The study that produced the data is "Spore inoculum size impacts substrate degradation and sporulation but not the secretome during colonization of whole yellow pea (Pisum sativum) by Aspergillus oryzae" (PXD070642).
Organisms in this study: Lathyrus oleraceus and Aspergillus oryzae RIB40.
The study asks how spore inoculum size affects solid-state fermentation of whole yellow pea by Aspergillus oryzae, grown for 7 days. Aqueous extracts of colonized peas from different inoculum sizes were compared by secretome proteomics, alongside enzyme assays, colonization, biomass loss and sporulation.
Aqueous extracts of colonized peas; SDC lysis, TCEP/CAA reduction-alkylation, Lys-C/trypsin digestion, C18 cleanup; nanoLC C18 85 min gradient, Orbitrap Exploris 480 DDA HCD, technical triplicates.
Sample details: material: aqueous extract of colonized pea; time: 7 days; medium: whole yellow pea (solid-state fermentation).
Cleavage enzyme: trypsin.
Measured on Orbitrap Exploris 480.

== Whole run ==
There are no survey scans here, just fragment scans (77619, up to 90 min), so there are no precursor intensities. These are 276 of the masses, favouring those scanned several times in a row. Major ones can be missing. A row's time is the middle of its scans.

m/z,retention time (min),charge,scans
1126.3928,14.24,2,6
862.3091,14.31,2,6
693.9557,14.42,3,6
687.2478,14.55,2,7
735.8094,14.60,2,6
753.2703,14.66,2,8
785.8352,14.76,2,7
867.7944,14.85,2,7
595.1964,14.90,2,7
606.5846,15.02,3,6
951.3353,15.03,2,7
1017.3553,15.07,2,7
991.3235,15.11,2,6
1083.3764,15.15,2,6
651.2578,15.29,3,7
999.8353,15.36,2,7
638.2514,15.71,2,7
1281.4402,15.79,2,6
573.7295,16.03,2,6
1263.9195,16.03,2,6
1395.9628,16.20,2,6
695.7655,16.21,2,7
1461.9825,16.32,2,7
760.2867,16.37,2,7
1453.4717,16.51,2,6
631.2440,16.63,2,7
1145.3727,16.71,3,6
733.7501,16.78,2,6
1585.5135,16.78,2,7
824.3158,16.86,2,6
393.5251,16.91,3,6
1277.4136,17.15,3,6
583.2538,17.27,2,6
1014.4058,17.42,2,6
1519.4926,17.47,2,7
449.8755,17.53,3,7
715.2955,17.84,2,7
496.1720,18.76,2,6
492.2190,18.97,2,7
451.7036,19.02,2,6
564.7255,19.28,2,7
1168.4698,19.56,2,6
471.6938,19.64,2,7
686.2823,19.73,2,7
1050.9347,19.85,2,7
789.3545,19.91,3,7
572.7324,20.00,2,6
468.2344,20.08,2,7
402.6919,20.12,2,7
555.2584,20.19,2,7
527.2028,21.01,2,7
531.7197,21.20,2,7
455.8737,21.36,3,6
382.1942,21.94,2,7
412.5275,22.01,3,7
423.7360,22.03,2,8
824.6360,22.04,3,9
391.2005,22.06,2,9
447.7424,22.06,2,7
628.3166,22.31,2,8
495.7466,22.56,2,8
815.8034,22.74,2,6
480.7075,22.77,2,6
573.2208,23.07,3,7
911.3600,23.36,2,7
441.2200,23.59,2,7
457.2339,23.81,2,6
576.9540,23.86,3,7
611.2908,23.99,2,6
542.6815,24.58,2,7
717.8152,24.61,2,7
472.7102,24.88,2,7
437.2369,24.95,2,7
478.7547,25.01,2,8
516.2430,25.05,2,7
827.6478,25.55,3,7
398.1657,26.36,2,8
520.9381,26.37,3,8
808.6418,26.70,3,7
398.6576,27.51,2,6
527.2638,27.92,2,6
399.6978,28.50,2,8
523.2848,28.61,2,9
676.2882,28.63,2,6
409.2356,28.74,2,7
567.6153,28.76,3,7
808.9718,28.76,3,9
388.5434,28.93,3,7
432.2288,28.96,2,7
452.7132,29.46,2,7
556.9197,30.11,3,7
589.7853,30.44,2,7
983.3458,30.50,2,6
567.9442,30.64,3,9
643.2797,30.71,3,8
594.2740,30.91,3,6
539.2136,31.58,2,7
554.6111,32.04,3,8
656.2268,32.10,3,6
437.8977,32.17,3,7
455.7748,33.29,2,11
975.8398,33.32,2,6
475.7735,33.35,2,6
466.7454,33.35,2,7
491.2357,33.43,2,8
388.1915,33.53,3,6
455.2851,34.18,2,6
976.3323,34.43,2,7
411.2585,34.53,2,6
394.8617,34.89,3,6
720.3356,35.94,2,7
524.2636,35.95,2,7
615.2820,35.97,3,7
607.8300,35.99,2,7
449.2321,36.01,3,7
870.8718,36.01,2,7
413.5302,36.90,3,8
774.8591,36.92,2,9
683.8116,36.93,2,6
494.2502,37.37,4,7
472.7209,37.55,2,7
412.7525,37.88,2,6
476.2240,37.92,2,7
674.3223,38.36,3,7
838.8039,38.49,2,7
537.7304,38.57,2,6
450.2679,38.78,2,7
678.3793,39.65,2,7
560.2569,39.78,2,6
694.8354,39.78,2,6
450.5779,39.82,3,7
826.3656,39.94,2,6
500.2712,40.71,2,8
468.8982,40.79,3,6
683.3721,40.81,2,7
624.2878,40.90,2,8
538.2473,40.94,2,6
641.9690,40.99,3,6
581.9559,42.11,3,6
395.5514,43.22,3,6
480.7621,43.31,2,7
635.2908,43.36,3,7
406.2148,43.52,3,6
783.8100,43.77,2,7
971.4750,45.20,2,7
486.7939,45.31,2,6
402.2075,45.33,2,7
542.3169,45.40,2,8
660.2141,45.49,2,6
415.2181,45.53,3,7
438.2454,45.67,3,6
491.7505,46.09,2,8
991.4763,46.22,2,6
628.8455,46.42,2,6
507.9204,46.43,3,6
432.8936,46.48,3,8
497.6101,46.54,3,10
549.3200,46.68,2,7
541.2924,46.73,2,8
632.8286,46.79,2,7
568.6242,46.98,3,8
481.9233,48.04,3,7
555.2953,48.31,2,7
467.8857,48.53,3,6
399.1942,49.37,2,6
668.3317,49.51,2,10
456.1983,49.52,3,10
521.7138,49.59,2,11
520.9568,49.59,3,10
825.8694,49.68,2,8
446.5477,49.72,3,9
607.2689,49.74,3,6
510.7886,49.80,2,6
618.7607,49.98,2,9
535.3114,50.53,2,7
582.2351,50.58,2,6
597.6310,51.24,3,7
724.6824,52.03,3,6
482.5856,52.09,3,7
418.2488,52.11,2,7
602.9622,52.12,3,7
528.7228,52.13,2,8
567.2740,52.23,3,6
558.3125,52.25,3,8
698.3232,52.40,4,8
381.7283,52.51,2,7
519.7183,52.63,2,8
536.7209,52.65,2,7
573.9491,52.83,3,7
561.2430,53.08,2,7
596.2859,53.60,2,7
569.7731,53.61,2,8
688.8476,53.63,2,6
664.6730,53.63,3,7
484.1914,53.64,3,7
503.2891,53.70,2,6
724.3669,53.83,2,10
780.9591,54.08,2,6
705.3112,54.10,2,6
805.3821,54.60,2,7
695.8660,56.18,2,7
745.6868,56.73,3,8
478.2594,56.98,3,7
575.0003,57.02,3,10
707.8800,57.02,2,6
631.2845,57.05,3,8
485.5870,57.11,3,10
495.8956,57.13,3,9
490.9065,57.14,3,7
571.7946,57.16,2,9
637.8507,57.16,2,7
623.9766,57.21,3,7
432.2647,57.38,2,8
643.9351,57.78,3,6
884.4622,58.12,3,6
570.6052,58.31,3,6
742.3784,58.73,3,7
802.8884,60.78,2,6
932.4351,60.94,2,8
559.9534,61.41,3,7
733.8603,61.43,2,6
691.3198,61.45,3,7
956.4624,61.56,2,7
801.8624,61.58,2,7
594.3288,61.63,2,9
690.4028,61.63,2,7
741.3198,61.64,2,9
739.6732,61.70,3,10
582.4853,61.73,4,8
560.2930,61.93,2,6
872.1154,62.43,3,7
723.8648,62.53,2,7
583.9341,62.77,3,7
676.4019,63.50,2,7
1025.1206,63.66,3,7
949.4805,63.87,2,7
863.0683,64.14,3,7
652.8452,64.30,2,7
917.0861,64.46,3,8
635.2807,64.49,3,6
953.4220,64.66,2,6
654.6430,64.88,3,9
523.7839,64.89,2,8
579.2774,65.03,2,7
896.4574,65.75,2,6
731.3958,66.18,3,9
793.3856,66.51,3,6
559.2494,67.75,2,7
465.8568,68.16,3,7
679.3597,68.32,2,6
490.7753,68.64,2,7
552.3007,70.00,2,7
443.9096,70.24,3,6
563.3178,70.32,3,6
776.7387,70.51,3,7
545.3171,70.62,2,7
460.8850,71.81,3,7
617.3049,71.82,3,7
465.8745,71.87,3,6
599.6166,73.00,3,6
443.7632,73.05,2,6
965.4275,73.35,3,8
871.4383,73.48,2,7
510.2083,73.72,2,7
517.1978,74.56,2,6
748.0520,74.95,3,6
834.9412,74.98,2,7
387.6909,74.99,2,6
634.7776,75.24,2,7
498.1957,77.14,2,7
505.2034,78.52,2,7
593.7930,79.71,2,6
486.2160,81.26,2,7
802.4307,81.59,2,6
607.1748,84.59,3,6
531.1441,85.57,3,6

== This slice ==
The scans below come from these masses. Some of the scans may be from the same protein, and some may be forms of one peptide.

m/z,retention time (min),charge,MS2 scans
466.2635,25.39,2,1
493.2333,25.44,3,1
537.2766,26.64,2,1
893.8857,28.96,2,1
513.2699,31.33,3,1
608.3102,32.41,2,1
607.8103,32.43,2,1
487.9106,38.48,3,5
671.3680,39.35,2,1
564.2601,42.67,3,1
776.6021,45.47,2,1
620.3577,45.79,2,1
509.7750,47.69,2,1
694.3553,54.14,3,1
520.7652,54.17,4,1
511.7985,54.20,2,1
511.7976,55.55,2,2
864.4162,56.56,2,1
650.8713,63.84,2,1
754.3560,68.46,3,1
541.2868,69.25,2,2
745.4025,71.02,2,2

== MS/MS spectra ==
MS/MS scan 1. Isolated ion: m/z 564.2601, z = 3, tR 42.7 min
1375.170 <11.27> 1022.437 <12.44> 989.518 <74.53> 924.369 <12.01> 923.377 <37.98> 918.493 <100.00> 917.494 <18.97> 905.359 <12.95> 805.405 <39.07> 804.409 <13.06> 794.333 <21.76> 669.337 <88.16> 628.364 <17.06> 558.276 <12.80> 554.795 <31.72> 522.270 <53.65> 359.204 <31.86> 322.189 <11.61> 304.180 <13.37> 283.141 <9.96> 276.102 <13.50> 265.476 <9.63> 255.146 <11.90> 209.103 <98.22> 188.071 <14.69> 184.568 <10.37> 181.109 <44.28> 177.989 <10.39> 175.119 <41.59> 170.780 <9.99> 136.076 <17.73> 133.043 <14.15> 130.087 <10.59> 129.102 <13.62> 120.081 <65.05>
Assigned peaks: Imm-F = 120.08; Imm-Y = 136.08; y1 = 175.12; y2-NH3 = 255.15; y3 = 359.20; y4 = 522.27; y5 = 669.34; b7 = 794.33; b8-H2O = 905.36; b8 = 923.38; b9 = 1022.44
Likeliest peptide: HPEEVSDEVFYSPR
Est. probability: 90%

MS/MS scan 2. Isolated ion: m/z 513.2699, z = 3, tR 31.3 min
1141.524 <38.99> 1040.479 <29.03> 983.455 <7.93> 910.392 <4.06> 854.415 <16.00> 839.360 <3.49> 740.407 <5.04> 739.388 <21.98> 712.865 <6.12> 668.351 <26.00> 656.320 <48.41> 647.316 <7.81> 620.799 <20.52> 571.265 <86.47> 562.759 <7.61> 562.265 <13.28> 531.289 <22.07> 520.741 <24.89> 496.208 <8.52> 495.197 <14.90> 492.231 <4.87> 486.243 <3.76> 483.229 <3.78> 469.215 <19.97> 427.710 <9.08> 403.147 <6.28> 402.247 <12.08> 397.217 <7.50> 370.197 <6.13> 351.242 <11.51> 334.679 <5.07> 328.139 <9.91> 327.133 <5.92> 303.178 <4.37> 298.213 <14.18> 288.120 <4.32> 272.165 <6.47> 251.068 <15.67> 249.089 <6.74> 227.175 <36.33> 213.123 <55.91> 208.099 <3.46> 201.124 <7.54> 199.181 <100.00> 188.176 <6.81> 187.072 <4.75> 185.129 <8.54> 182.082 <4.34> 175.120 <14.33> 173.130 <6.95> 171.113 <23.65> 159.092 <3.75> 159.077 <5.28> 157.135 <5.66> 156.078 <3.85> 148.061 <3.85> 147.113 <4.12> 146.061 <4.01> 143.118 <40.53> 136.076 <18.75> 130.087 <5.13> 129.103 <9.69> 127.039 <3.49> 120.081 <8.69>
Assigned peaks: AV-CO internal = 143.12; IA-CO internal = 157.14; TG internal = 159.08; AV internal = 171.11; VT-CO internal = 173.13; y1 = 175.12; IA internal = 185.13; GE internal = 187.07; a2 = 199.18; VT internal = 201.12; b2 = 227.18; TGE internal = 288.12; b3 = 298.21; y2 = 303.18; y5²⁺ = 334.68; y6²⁺ = 370.20; y3 = 402.25; TGED internal = 403.15; y7²⁺ = 427.71; y8-H2O²⁺ = 483.23; y8²⁺ = 492.23; y9²⁺ = 520.74; y4 = 531.29; y10-H2O²⁺ = 562.27; y10-NH3²⁺ = 562.76; y10²⁺ = 571.27; y11²⁺ = 620.80; y12-H2O²⁺ = 647.32; y12²⁺ = 656.32; y5 = 668.35; y13²⁺ = 712.87; y6 = 739.39; y7 = 854.42; y8 = 983.46; y9 = 1040.48; y10 = 1141.52
Likeliest peptide: IIAVTGEDAHEVQR
Est. probability: 99%

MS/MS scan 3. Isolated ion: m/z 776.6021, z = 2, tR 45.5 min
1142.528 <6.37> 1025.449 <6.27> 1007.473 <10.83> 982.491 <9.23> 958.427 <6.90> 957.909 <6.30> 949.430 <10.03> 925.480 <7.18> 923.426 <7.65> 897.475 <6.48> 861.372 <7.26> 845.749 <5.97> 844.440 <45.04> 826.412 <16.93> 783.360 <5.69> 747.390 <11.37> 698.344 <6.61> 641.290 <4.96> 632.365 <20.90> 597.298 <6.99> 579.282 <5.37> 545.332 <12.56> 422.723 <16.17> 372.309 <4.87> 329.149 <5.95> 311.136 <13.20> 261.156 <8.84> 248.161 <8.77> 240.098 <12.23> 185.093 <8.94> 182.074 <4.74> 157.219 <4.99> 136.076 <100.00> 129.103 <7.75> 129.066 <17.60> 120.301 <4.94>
Assigned peaks: no assignments
Likeliest peptide: not identified

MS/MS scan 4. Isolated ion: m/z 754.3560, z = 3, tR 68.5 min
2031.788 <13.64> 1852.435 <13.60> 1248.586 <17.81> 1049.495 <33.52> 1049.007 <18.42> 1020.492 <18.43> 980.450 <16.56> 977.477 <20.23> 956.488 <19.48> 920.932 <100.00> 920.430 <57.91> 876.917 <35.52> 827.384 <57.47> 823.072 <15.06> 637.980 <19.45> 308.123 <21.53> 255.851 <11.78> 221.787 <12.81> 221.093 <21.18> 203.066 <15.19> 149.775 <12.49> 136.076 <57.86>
Assigned peaks: Imm-Y = 136.08; b2 = 221.09; b3 = 308.12; y13²⁺ = 827.38; y14²⁺ = 876.92; y15²⁺ = 920.43; y15²⁺ M+1 = 920.93; y17²⁺ = 1020.49; y18²⁺ = 1049.01
Likeliest peptide: YGSLSVGDEVIC(cam)EYDELRR as its M+1 isotope
Est. probability: 90%

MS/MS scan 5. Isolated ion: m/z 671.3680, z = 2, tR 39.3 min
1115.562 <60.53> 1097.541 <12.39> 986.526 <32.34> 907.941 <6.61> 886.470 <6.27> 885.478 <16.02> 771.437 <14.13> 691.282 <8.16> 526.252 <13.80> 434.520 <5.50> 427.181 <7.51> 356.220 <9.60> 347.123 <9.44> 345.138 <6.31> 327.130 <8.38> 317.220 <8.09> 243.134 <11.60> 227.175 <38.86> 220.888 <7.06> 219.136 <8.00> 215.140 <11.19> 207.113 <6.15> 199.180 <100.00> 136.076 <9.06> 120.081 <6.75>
Assigned peaks: a2 = 199.18; IE-CO internal = 215.14; b2 = 227.18; IE internal = 243.13; y3 = 317.22; b3 = 356.22; PEEAV internal = 526.25; y7 = 771.44; y8 = 885.48; y9 = 986.53; y10-H2O = 1097.54; y10 = 1115.56
Likeliest peptide: IIETNVPEEAVK
Est. probability: 90%

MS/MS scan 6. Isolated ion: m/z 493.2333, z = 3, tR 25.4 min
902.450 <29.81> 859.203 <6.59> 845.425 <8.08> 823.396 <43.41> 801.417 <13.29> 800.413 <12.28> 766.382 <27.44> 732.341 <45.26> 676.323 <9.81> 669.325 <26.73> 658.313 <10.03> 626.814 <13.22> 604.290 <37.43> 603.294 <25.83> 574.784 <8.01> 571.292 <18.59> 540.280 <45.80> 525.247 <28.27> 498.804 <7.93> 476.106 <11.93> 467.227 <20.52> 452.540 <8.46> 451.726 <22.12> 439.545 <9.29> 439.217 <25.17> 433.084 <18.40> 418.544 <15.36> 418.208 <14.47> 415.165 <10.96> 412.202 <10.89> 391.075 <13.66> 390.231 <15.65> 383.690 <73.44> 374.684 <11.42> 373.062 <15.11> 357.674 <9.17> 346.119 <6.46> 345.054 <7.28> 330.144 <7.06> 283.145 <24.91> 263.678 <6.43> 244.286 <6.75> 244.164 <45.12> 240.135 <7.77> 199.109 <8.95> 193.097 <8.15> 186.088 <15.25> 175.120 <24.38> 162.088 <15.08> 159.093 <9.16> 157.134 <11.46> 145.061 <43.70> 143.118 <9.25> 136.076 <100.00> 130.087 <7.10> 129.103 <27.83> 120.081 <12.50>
Assigned peaks: Imm-Y = 136.08; b2 = 145.06; y1 = 175.12; b4 = 330.14; y5-H2O²⁺ = 357.67; y7²⁺ = 451.73; y3 = 467.23; y8²⁺ = 525.25; y10-CH4SO²⁺ = 571.29; y9²⁺ = 574.78; y10²⁺ = 603.29; y4 = 604.29; y11-H2O²⁺ = 658.31; y5 = 732.34; y6 = 845.43; y7 = 902.45
Likeliest peptide: SGQGVM(ox)GIQHYER
Est. probability: 99%

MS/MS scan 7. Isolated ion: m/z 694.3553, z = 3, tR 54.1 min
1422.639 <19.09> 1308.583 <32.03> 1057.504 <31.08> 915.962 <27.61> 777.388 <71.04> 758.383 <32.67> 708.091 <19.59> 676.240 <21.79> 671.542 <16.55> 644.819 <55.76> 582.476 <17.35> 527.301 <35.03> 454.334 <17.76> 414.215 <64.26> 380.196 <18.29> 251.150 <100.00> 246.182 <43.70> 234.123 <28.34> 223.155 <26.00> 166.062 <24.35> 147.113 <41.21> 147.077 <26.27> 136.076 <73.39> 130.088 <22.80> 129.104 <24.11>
Assigned peaks: y1-H2O = 129.10; y1-NH3 = 130.09; Imm-Y = 136.08; y1 = 147.11; a2 = 223.16; y2 = 246.18; b2 = 251.15; b3 = 414.22; b4 = 527.30; y14²⁺ = 777.39; y8 = 1057.50
Likeliest peptide: LHYLPAGATVYFDRDDVK as its M+1 isotope
Est. probability: 90%

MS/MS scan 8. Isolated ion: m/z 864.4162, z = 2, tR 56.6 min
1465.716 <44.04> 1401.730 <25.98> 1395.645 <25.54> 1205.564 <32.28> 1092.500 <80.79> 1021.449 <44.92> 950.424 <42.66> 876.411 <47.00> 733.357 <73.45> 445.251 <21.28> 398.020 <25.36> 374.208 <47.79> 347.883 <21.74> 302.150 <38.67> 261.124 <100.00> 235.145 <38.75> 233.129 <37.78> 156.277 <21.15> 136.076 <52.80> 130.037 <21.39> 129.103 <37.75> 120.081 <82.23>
Assigned peaks: y1-H2O = 129.10; Imm-Y = 136.08; PY-CO internal = 233.13; a2 = 235.15; PY internal = 261.12; PYI internal = 374.21; y13²⁺ = 733.36; y8 = 950.42; y9 = 1021.45; y10 = 1092.50; y11 = 1205.56; y13 = 1465.72
Likeliest peptide: YVPYIAAAM(ox)LDQNDK
Est. probability: 90%

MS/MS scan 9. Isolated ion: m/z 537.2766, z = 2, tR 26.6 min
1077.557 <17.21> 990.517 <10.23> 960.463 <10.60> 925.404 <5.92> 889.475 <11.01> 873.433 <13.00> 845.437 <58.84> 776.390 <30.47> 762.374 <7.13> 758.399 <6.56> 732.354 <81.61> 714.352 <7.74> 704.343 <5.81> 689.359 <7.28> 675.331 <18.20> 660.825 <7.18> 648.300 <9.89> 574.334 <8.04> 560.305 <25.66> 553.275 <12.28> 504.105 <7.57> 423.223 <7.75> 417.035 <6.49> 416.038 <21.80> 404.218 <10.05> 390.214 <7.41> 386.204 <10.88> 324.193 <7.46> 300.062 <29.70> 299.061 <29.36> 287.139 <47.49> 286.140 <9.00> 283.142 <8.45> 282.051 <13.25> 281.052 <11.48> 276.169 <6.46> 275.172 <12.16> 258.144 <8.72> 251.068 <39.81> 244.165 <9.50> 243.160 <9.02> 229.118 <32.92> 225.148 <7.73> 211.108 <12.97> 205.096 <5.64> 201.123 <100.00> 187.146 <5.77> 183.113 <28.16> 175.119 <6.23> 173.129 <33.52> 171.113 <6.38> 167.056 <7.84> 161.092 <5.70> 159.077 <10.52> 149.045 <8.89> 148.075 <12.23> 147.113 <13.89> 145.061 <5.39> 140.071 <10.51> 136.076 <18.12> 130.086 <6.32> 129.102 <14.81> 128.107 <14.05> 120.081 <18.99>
Assigned peaks: y1-H2O = 129.10; y1-NH3 = 130.09; y1 = 147.11; a2 = 201.12; b2-H2O = 211.11; b2 = 229.12; y2-NH3 = 258.14; y2 = 275.17; LGD internal = 286.14; b3-H2O = 324.19; y3-H2O = 386.20; y3 = 404.22; y8²⁺ = 423.22; y5 = 560.31; y6 = 675.33; y7 = 732.35; y8 = 845.44
Likeliest peptide: EVLGDGVEQK
Est. probability: 99%

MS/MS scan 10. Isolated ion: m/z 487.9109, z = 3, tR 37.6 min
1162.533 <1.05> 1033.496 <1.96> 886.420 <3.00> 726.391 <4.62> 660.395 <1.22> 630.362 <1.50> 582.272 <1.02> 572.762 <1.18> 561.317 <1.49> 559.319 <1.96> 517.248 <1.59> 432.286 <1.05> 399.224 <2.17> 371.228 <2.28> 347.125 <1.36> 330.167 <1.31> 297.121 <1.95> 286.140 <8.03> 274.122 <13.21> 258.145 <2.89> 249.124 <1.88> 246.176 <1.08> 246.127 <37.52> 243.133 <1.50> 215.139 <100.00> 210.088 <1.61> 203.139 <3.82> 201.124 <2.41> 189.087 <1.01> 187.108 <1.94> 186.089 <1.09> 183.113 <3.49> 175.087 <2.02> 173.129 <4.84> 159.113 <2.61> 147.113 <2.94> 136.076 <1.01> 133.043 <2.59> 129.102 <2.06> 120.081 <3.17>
Assigned peaks: Imm-F = 120.08; y1-H2O = 129.10; Imm-C(cam) = 133.04; y1 = 147.11; a2 = 159.11; b2 = 187.11; y2-NH3 = 258.15; y9²⁺ = 517.25; y10-H2O²⁺ = 572.76; y7 = 726.39; y8 = 886.42; y9 = 1033.50; y10 = 1162.53
Likeliest peptide: VSIEFC(cam)GGTHVQK
Est. probability: 90%

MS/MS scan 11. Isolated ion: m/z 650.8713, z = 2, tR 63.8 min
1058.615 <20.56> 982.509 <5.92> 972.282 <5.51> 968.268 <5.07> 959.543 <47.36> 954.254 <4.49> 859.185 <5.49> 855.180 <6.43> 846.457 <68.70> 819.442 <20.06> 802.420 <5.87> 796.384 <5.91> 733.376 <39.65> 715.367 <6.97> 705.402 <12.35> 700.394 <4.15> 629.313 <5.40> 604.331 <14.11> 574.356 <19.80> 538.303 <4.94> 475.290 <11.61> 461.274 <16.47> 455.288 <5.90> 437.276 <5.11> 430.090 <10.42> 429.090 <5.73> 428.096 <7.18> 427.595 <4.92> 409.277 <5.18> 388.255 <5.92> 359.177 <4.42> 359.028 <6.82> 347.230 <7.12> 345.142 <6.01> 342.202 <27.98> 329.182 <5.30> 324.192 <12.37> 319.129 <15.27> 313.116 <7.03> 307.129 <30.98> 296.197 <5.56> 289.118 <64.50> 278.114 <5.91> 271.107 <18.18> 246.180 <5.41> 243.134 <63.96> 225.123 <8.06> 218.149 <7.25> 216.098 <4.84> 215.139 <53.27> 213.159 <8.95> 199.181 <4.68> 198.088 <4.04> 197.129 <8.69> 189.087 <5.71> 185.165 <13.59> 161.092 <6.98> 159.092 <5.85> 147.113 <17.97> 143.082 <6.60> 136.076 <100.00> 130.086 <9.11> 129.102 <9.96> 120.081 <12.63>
Assigned peaks: y1-H2O = 129.10; y1-NH3 = 130.09; y1 = 147.11; LV-CO internal = 185.17; LV internal = 213.16; a2 = 215.14; y2 = 218.15; b2-H2O = 225.12; b2 = 243.13; b3-H2O = 324.19; SGIA internal = 329.18; b3 = 342.20; y4 = 388.26; b4-H2O = 437.28; b4 = 455.29; y5 = 475.29; y6 = 604.33; y7-H2O = 715.37; y7 = 733.38; y8 = 846.46; y9 = 959.54; y10 = 1058.62
Likeliest peptide: ELVILEESGIAK
Est. probability: 99%

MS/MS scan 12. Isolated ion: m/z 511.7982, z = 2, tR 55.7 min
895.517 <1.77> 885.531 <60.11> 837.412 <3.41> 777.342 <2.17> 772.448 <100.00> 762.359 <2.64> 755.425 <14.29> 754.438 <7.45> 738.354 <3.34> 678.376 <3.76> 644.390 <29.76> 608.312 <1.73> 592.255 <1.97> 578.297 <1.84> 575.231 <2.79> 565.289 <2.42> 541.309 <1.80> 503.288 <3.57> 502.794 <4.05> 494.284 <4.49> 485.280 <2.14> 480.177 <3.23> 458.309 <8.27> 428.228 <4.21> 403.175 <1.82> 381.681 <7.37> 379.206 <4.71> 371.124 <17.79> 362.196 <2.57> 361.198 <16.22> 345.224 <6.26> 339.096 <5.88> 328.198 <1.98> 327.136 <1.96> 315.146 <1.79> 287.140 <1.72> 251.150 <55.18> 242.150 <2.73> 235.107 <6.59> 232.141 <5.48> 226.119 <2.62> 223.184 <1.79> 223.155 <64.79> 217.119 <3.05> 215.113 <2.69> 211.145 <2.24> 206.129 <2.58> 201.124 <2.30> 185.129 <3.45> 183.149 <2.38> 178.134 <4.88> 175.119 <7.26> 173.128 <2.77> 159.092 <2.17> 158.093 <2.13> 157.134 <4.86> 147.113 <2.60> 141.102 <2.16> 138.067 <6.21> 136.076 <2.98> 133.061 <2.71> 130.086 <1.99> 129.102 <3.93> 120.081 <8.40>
Assigned peaks: y1-NH3 = 158.09; Imm-W = 159.09; y1 = 175.12; y2-NH3 = 215.11; a2 = 223.16; y2 = 232.14; LQ internal = 242.15; b2 = 251.15; QW internal = 315.15; y3-NH3 = 328.20; y3 = 345.22; b3-H2O = 361.20; b3 = 379.21; LQW internal = 428.23; y4 = 458.31; prec-H2O²⁺ = 502.79; prec-NH3²⁺ = 503.29; b4 = 565.29; y5 = 644.39; b5 = 678.38; y6-NH3 = 755.43; y6 = 772.45; y7 = 885.53
Likeliest peptide: HLQWLLGR
Est. probability: 50%
Not ruled out: HIQWLLGR 50%

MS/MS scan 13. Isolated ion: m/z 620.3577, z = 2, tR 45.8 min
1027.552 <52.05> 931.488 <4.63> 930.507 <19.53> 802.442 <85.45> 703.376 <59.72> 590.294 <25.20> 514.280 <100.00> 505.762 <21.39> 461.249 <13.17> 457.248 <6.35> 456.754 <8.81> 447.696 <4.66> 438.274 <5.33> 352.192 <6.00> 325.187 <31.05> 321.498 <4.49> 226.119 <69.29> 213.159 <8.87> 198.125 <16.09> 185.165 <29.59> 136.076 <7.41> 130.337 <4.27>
Assigned peaks: a2 = 185.17; PQ-CO internal = 198.13; b2 = 213.16; PQ internal = 226.12; PQV internal = 325.19; y6²⁺ = 352.19; b4 = 438.27; y8-H2O²⁺ = 456.75; y8-NH3²⁺ = 457.25; y4 = 461.25; y9-NH3²⁺ = 505.76; y9²⁺ = 514.28; y5 = 590.29; y6 = 703.38; y7 = 802.44; y8 = 930.51; y9 = 1027.55
Likeliest peptide: VLPQVIEATNR
Est. probability: 99%

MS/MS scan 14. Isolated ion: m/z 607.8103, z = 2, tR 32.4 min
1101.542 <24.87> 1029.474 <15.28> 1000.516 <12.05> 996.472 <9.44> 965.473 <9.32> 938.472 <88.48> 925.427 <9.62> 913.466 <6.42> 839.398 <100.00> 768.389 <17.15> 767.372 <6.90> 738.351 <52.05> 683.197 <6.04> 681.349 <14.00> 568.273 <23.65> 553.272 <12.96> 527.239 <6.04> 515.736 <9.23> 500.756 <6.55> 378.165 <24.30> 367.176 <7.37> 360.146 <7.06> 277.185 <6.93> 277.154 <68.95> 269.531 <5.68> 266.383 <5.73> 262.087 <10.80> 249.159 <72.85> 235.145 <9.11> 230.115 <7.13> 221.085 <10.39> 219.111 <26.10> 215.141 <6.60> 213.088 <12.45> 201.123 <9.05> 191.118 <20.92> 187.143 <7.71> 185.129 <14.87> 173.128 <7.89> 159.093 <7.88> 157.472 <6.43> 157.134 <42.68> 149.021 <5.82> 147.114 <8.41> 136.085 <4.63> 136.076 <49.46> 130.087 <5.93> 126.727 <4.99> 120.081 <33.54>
Assigned peaks: Imm-Y = 136.08; VT-CO internal = 173.13; VT internal = 201.12; a2 = 249.16; b2 = 277.15; y5 = 553.27; y7 = 738.35; y8 = 839.40; y9 = 938.47; b9-H2O = 965.47
Likeliest peptide: IYVTGQSYAGR
Est. probability: 99%

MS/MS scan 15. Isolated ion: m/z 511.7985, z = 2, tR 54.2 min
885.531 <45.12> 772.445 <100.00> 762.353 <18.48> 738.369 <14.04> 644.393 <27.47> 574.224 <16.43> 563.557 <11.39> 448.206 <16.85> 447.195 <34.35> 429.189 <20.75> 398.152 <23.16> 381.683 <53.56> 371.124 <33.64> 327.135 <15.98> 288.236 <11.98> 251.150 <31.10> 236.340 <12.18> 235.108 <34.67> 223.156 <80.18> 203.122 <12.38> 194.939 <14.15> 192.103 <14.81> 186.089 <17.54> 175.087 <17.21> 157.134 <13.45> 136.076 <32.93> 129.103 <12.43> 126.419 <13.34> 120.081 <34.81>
Assigned peaks: a2 = 223.16; b2 = 251.15; y5 = 644.39; y6 = 772.45; y7 = 885.53
Likeliest peptide: HIQWLLGR
Est. probability: 35%
Not ruled out: HLQWLLGR 35%

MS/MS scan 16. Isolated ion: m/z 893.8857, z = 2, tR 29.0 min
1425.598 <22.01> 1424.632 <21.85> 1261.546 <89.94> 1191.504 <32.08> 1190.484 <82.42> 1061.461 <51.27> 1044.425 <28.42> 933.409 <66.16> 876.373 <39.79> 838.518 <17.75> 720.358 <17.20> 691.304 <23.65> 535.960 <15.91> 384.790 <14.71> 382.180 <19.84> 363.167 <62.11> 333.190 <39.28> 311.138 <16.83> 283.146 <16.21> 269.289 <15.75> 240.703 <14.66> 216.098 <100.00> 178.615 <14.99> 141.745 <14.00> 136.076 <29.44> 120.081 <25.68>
Assigned peaks: Imm-F = 120.08; Imm-Y = 136.08; b2 = 216.10; FY-CO internal = 283.15; FY internal = 311.14; y3 = 333.19; b3 = 363.17; FYA internal = 382.18; y6 = 691.30; y8 = 876.37; y9 = 933.41; y10-NH3 = 1044.43; y10 = 1061.46; y12 = 1261.55
Likeliest peptide: TNFYAEQGGQENDTGR
Est. probability: 99%

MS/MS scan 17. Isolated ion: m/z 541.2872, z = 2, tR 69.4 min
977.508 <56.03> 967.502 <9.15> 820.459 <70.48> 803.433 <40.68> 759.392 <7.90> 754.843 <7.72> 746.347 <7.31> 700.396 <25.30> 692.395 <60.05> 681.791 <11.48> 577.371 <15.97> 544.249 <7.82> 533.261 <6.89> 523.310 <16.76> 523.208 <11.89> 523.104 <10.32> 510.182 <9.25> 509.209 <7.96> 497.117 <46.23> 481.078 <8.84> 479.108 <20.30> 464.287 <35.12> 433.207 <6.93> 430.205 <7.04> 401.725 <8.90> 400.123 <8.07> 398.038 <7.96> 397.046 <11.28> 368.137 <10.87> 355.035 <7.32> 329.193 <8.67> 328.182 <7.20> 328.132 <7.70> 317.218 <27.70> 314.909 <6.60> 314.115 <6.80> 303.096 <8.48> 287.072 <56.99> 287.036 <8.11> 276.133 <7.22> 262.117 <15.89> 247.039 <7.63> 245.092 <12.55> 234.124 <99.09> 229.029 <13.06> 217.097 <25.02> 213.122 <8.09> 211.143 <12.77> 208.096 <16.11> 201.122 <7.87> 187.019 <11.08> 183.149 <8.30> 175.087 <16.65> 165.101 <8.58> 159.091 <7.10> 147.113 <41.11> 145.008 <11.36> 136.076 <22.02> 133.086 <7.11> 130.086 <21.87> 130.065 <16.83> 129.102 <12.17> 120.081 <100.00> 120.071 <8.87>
Assigned peaks: Imm-F = 120.08; y1-H2O = 129.10; y1-NH3 = 130.09; y1 = 147.11; a2 = 234.12; b2-NH3 = 245.09; b2 = 262.12; FQ internal = 276.13; y3 = 317.22; y7-H2O²⁺ = 401.73; DIFG internal = 433.21; y4 = 464.29; y5 = 577.37; y6 = 692.40; y7-NH3 = 803.43; y7 = 820.46
Likeliest peptide: NFQDIFGIK
Est. probability: 99%

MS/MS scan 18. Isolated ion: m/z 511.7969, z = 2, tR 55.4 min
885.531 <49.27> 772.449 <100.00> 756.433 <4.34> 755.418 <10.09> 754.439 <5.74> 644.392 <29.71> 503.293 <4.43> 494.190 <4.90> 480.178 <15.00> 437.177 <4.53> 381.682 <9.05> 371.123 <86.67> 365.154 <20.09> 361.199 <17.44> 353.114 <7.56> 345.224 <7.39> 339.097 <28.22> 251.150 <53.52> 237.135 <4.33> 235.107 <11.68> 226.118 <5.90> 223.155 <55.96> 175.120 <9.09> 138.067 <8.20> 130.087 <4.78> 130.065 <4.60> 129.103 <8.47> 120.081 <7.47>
Assigned peaks: y1 = 175.12; a2 = 223.16; b2 = 251.15; y3 = 345.22; b3-H2O = 361.20; prec-NH3²⁺ = 503.29; y5 = 644.39; y6-NH3 = 755.42; y6 = 772.45; y7 = 885.53
Likeliest peptide: HLQWLLGR
Est. probability: 50%
Not ruled out: HIQWLLGR 50%

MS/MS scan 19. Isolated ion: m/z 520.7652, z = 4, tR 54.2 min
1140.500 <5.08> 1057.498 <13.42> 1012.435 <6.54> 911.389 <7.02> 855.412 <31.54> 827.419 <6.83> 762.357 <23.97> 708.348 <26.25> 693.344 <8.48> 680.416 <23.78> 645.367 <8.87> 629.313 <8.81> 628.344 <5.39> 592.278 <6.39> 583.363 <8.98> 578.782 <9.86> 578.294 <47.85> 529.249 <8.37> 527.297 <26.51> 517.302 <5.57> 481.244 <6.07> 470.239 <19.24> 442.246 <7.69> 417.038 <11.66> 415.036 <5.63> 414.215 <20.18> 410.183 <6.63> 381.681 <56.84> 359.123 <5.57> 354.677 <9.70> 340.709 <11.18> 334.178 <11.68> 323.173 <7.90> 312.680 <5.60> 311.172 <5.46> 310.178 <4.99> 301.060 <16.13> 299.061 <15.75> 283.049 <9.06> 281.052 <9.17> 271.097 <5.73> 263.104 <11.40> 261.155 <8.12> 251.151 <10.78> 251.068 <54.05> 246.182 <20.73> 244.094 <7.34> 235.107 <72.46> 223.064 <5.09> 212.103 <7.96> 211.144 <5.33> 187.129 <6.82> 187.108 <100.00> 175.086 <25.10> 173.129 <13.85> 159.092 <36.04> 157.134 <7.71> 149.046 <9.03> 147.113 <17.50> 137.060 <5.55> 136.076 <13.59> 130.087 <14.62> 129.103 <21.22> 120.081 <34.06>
Assigned peaks: Imm-F = 120.08; y1-H2O = 129.10; y1-NH3 = 130.09; Imm-Y = 136.08; y1 = 147.11; y2 = 246.18; b2 = 251.15; b5²⁺ = 312.68; b3 = 414.22; b4 = 527.30; y8²⁺ = 529.25; y9²⁺ = 578.78; y10²⁺ = 629.31; y12²⁺ = 693.34; y8 = 1057.50
Likeliest peptide: LHYLPAGATVYFDRDDVK
Est. probability: 99%

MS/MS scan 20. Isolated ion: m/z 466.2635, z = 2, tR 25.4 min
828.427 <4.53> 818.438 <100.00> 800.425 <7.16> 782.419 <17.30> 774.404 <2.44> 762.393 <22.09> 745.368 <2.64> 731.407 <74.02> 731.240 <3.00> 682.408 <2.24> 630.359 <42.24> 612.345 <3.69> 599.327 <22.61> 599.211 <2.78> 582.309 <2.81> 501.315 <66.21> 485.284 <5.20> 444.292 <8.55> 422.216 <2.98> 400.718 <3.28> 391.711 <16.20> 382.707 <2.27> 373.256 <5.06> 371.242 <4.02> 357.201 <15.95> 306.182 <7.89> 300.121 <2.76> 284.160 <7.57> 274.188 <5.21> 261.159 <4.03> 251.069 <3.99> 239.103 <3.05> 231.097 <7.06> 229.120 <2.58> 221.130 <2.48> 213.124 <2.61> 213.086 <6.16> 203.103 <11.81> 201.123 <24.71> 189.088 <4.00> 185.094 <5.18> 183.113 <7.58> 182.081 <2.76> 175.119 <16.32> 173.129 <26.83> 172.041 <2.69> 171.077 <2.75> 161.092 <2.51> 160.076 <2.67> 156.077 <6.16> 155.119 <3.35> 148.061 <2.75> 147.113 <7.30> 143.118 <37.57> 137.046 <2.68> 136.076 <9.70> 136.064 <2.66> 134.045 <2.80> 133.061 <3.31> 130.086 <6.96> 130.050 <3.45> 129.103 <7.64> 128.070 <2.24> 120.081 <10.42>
Assigned peaks: ST-CO internal = 161.09; ST-H2O internal = 171.08; a2 = 173.13; y1 = 175.12; b2-H2O = 183.11; ST internal = 189.09; b2 = 201.12; TE-CO internal = 203.10; TE-H2O internal = 213.09; TE internal = 231.10; y2 = 274.19; b3-H2O = 284.16; y7-H2O²⁺ = 357.20; y3 = 373.26; y8-H2O²⁺ = 400.72; y4 = 444.29; y5 = 501.32; y6-H2O = 612.35; y6 = 630.36; y7 = 731.41; y8-H2O = 800.43; y8 = 818.44
Likeliest peptide: ISTEGAVVR
Est. probability: 99%

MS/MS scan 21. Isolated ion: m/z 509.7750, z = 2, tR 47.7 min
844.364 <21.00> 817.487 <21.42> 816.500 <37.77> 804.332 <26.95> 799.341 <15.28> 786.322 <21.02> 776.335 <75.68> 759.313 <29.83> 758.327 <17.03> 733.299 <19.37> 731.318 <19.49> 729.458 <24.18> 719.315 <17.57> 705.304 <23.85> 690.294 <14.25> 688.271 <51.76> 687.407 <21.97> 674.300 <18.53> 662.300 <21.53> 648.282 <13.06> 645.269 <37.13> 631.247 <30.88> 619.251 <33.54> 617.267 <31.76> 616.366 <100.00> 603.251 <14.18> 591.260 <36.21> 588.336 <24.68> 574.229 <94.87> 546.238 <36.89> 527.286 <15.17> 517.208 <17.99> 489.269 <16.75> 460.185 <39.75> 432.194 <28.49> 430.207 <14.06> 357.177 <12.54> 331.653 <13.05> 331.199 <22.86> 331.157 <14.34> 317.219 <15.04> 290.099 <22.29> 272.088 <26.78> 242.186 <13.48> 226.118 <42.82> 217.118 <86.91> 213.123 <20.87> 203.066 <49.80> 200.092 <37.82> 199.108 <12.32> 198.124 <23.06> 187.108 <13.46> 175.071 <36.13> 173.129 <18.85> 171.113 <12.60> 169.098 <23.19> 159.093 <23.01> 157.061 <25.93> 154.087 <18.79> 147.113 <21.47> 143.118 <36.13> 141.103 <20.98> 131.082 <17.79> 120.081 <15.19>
Assigned peaks: y1 = 147.11; a2 = 175.07; b2 = 203.07; y2-H2O = 242.19; b3-H2O = 272.09; b3 = 290.10; y3 = 317.22; y6 = 616.37; y7 = 729.46
Likeliest peptide: SDSLGLEGLK
Est. probability: 98%

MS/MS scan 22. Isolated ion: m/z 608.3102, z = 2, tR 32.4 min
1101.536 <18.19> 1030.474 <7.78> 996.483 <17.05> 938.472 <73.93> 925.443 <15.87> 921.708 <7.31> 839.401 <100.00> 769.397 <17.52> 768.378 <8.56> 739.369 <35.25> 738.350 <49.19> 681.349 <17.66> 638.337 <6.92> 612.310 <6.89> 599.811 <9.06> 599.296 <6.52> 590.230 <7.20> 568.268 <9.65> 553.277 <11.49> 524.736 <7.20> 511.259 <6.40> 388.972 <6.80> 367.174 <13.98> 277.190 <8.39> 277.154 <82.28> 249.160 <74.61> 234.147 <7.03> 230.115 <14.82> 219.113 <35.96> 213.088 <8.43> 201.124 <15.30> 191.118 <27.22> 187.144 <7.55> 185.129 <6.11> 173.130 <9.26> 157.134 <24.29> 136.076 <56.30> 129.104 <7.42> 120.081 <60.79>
Assigned peaks: Imm-Y = 136.08; VT-CO internal = 173.13; VT internal = 201.12; a2 = 249.16; b2 = 277.15; y5 = 553.28; prec-NH3²⁺ = 599.30; y7 = 738.35; y8 = 839.40; y9 = 938.47; y10 = 1101.54
Likeliest peptide: IYVTGQSYAGR as its M+1 isotope
Est. probability: 99%

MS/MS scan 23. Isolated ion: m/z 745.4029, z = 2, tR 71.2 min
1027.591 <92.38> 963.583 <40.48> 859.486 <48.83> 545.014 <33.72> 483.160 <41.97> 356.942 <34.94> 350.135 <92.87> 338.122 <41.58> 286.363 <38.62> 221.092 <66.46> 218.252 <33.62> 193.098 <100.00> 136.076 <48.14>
Assigned peaks: Imm-Y = 136.08; a2 = 193.10; b2 = 221.09; b3 = 350.14; y7 = 859.49; y9-CH4SO = 963.58; y9 = 1027.59
Likeliest peptide: GYEIPAPM(ox)LELIK
Est. probability: 90%

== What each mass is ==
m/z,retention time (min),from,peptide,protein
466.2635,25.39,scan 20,ISTEGAVVR,"Ornithine carbamoyltransferase, mitochondrial (Q2UGF9)"
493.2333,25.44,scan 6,SGQGVM(ox)GIQHYER,"DNA, SC113 (Q2U6H7)"
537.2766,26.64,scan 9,EVLGDGVEQK,ALA1
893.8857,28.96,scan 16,TNFYAEQGGQENDTGR,ALA1
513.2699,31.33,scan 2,IIAVTGEDAHEVQR,ALA1
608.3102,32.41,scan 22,IYVTGQSYAGR as its M+1 isotope,"DNA, SC113 (Q2U6H7)"
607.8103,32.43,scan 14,IYVTGQSYAGR,"DNA, SC113 (Q2U6H7)"
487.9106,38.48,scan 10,VSIEFC(cam)GGTHVQK,ALA1
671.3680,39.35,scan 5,IIETNVPEEAVK,"Ornithine carbamoyltransferase, mitochondrial (Q2UGF9)"
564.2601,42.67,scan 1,HPEEVSDEVFYSPR,"Ornithine carbamoyltransferase, mitochondrial (Q2UGF9)"
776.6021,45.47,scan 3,unknown,-
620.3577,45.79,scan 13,VLPQVIEATNR,"DNA, SC113 (Q2U6H7)"
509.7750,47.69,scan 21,SDSLGLEGLK,"Ornithine carbamoyltransferase, mitochondrial (Q2UGF9)"
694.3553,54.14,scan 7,LHYLPAGATVYFDRDDVK as its M+1 isotope,"DNA, SC113 (Q2U6H7)"
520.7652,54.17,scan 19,LHYLPAGATVYFDRDDVK,"DNA, SC113 (Q2U6H7)"
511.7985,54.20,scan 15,HIQWLLGR (only a guess),"DNA, SC113 (Q2U6H7), if the peptide is right"
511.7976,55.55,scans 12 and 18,HLQWLLGR (I or L uncertain),"DNA, SC113 (Q2U6H7)"
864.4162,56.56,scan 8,YVPYIAAAM(ox)LDQNDK,"DNA, SC113 (Q2U6H7)"
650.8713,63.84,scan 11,ELVILEESGIAK,ALA1
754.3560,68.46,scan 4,YGSLSVGDEVIC(cam)EYDELRR as its M+1 isotope,ALA1
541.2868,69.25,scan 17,NFQDIFGIK,"DNA, SC113 (Q2U6H7)"
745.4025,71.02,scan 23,GYEIPAPM(ox)LELIK,"Ornithine carbamoyltransferase, mitochondrial (Q2UGF9)"

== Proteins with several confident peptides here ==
- Scans 1, 5, 20, 21 and 23: 5 peptides of Ornithine carbamoyltransferase, mitochondrial (AO090023000856, Q2UGF9). These scans cover residues 105-113, 200-209, 241-253, 265-276 and 330-343 of its 372 residues.
- Scans 2, 4, 9, 10, 11 and 16: 6 peptides of Alanine--tRNA ligase (ALA1, Q2TZ34). These scans cover residues 518-533, 562-580, 599-608, 701-713, 719-730 and 735-748 of its 939 residues.
- Scans 6, 7, 8, 12, 13, 14, 17, 18, 19 and 22: 7 peptides of DNA, SC113 (AO090120000232, Q2U6H7). These scans cover residues 192-200, 204-229, 354-371, 411-421, 484-496 and 521-528 of its 532 residues. Scan 15 may belong here too.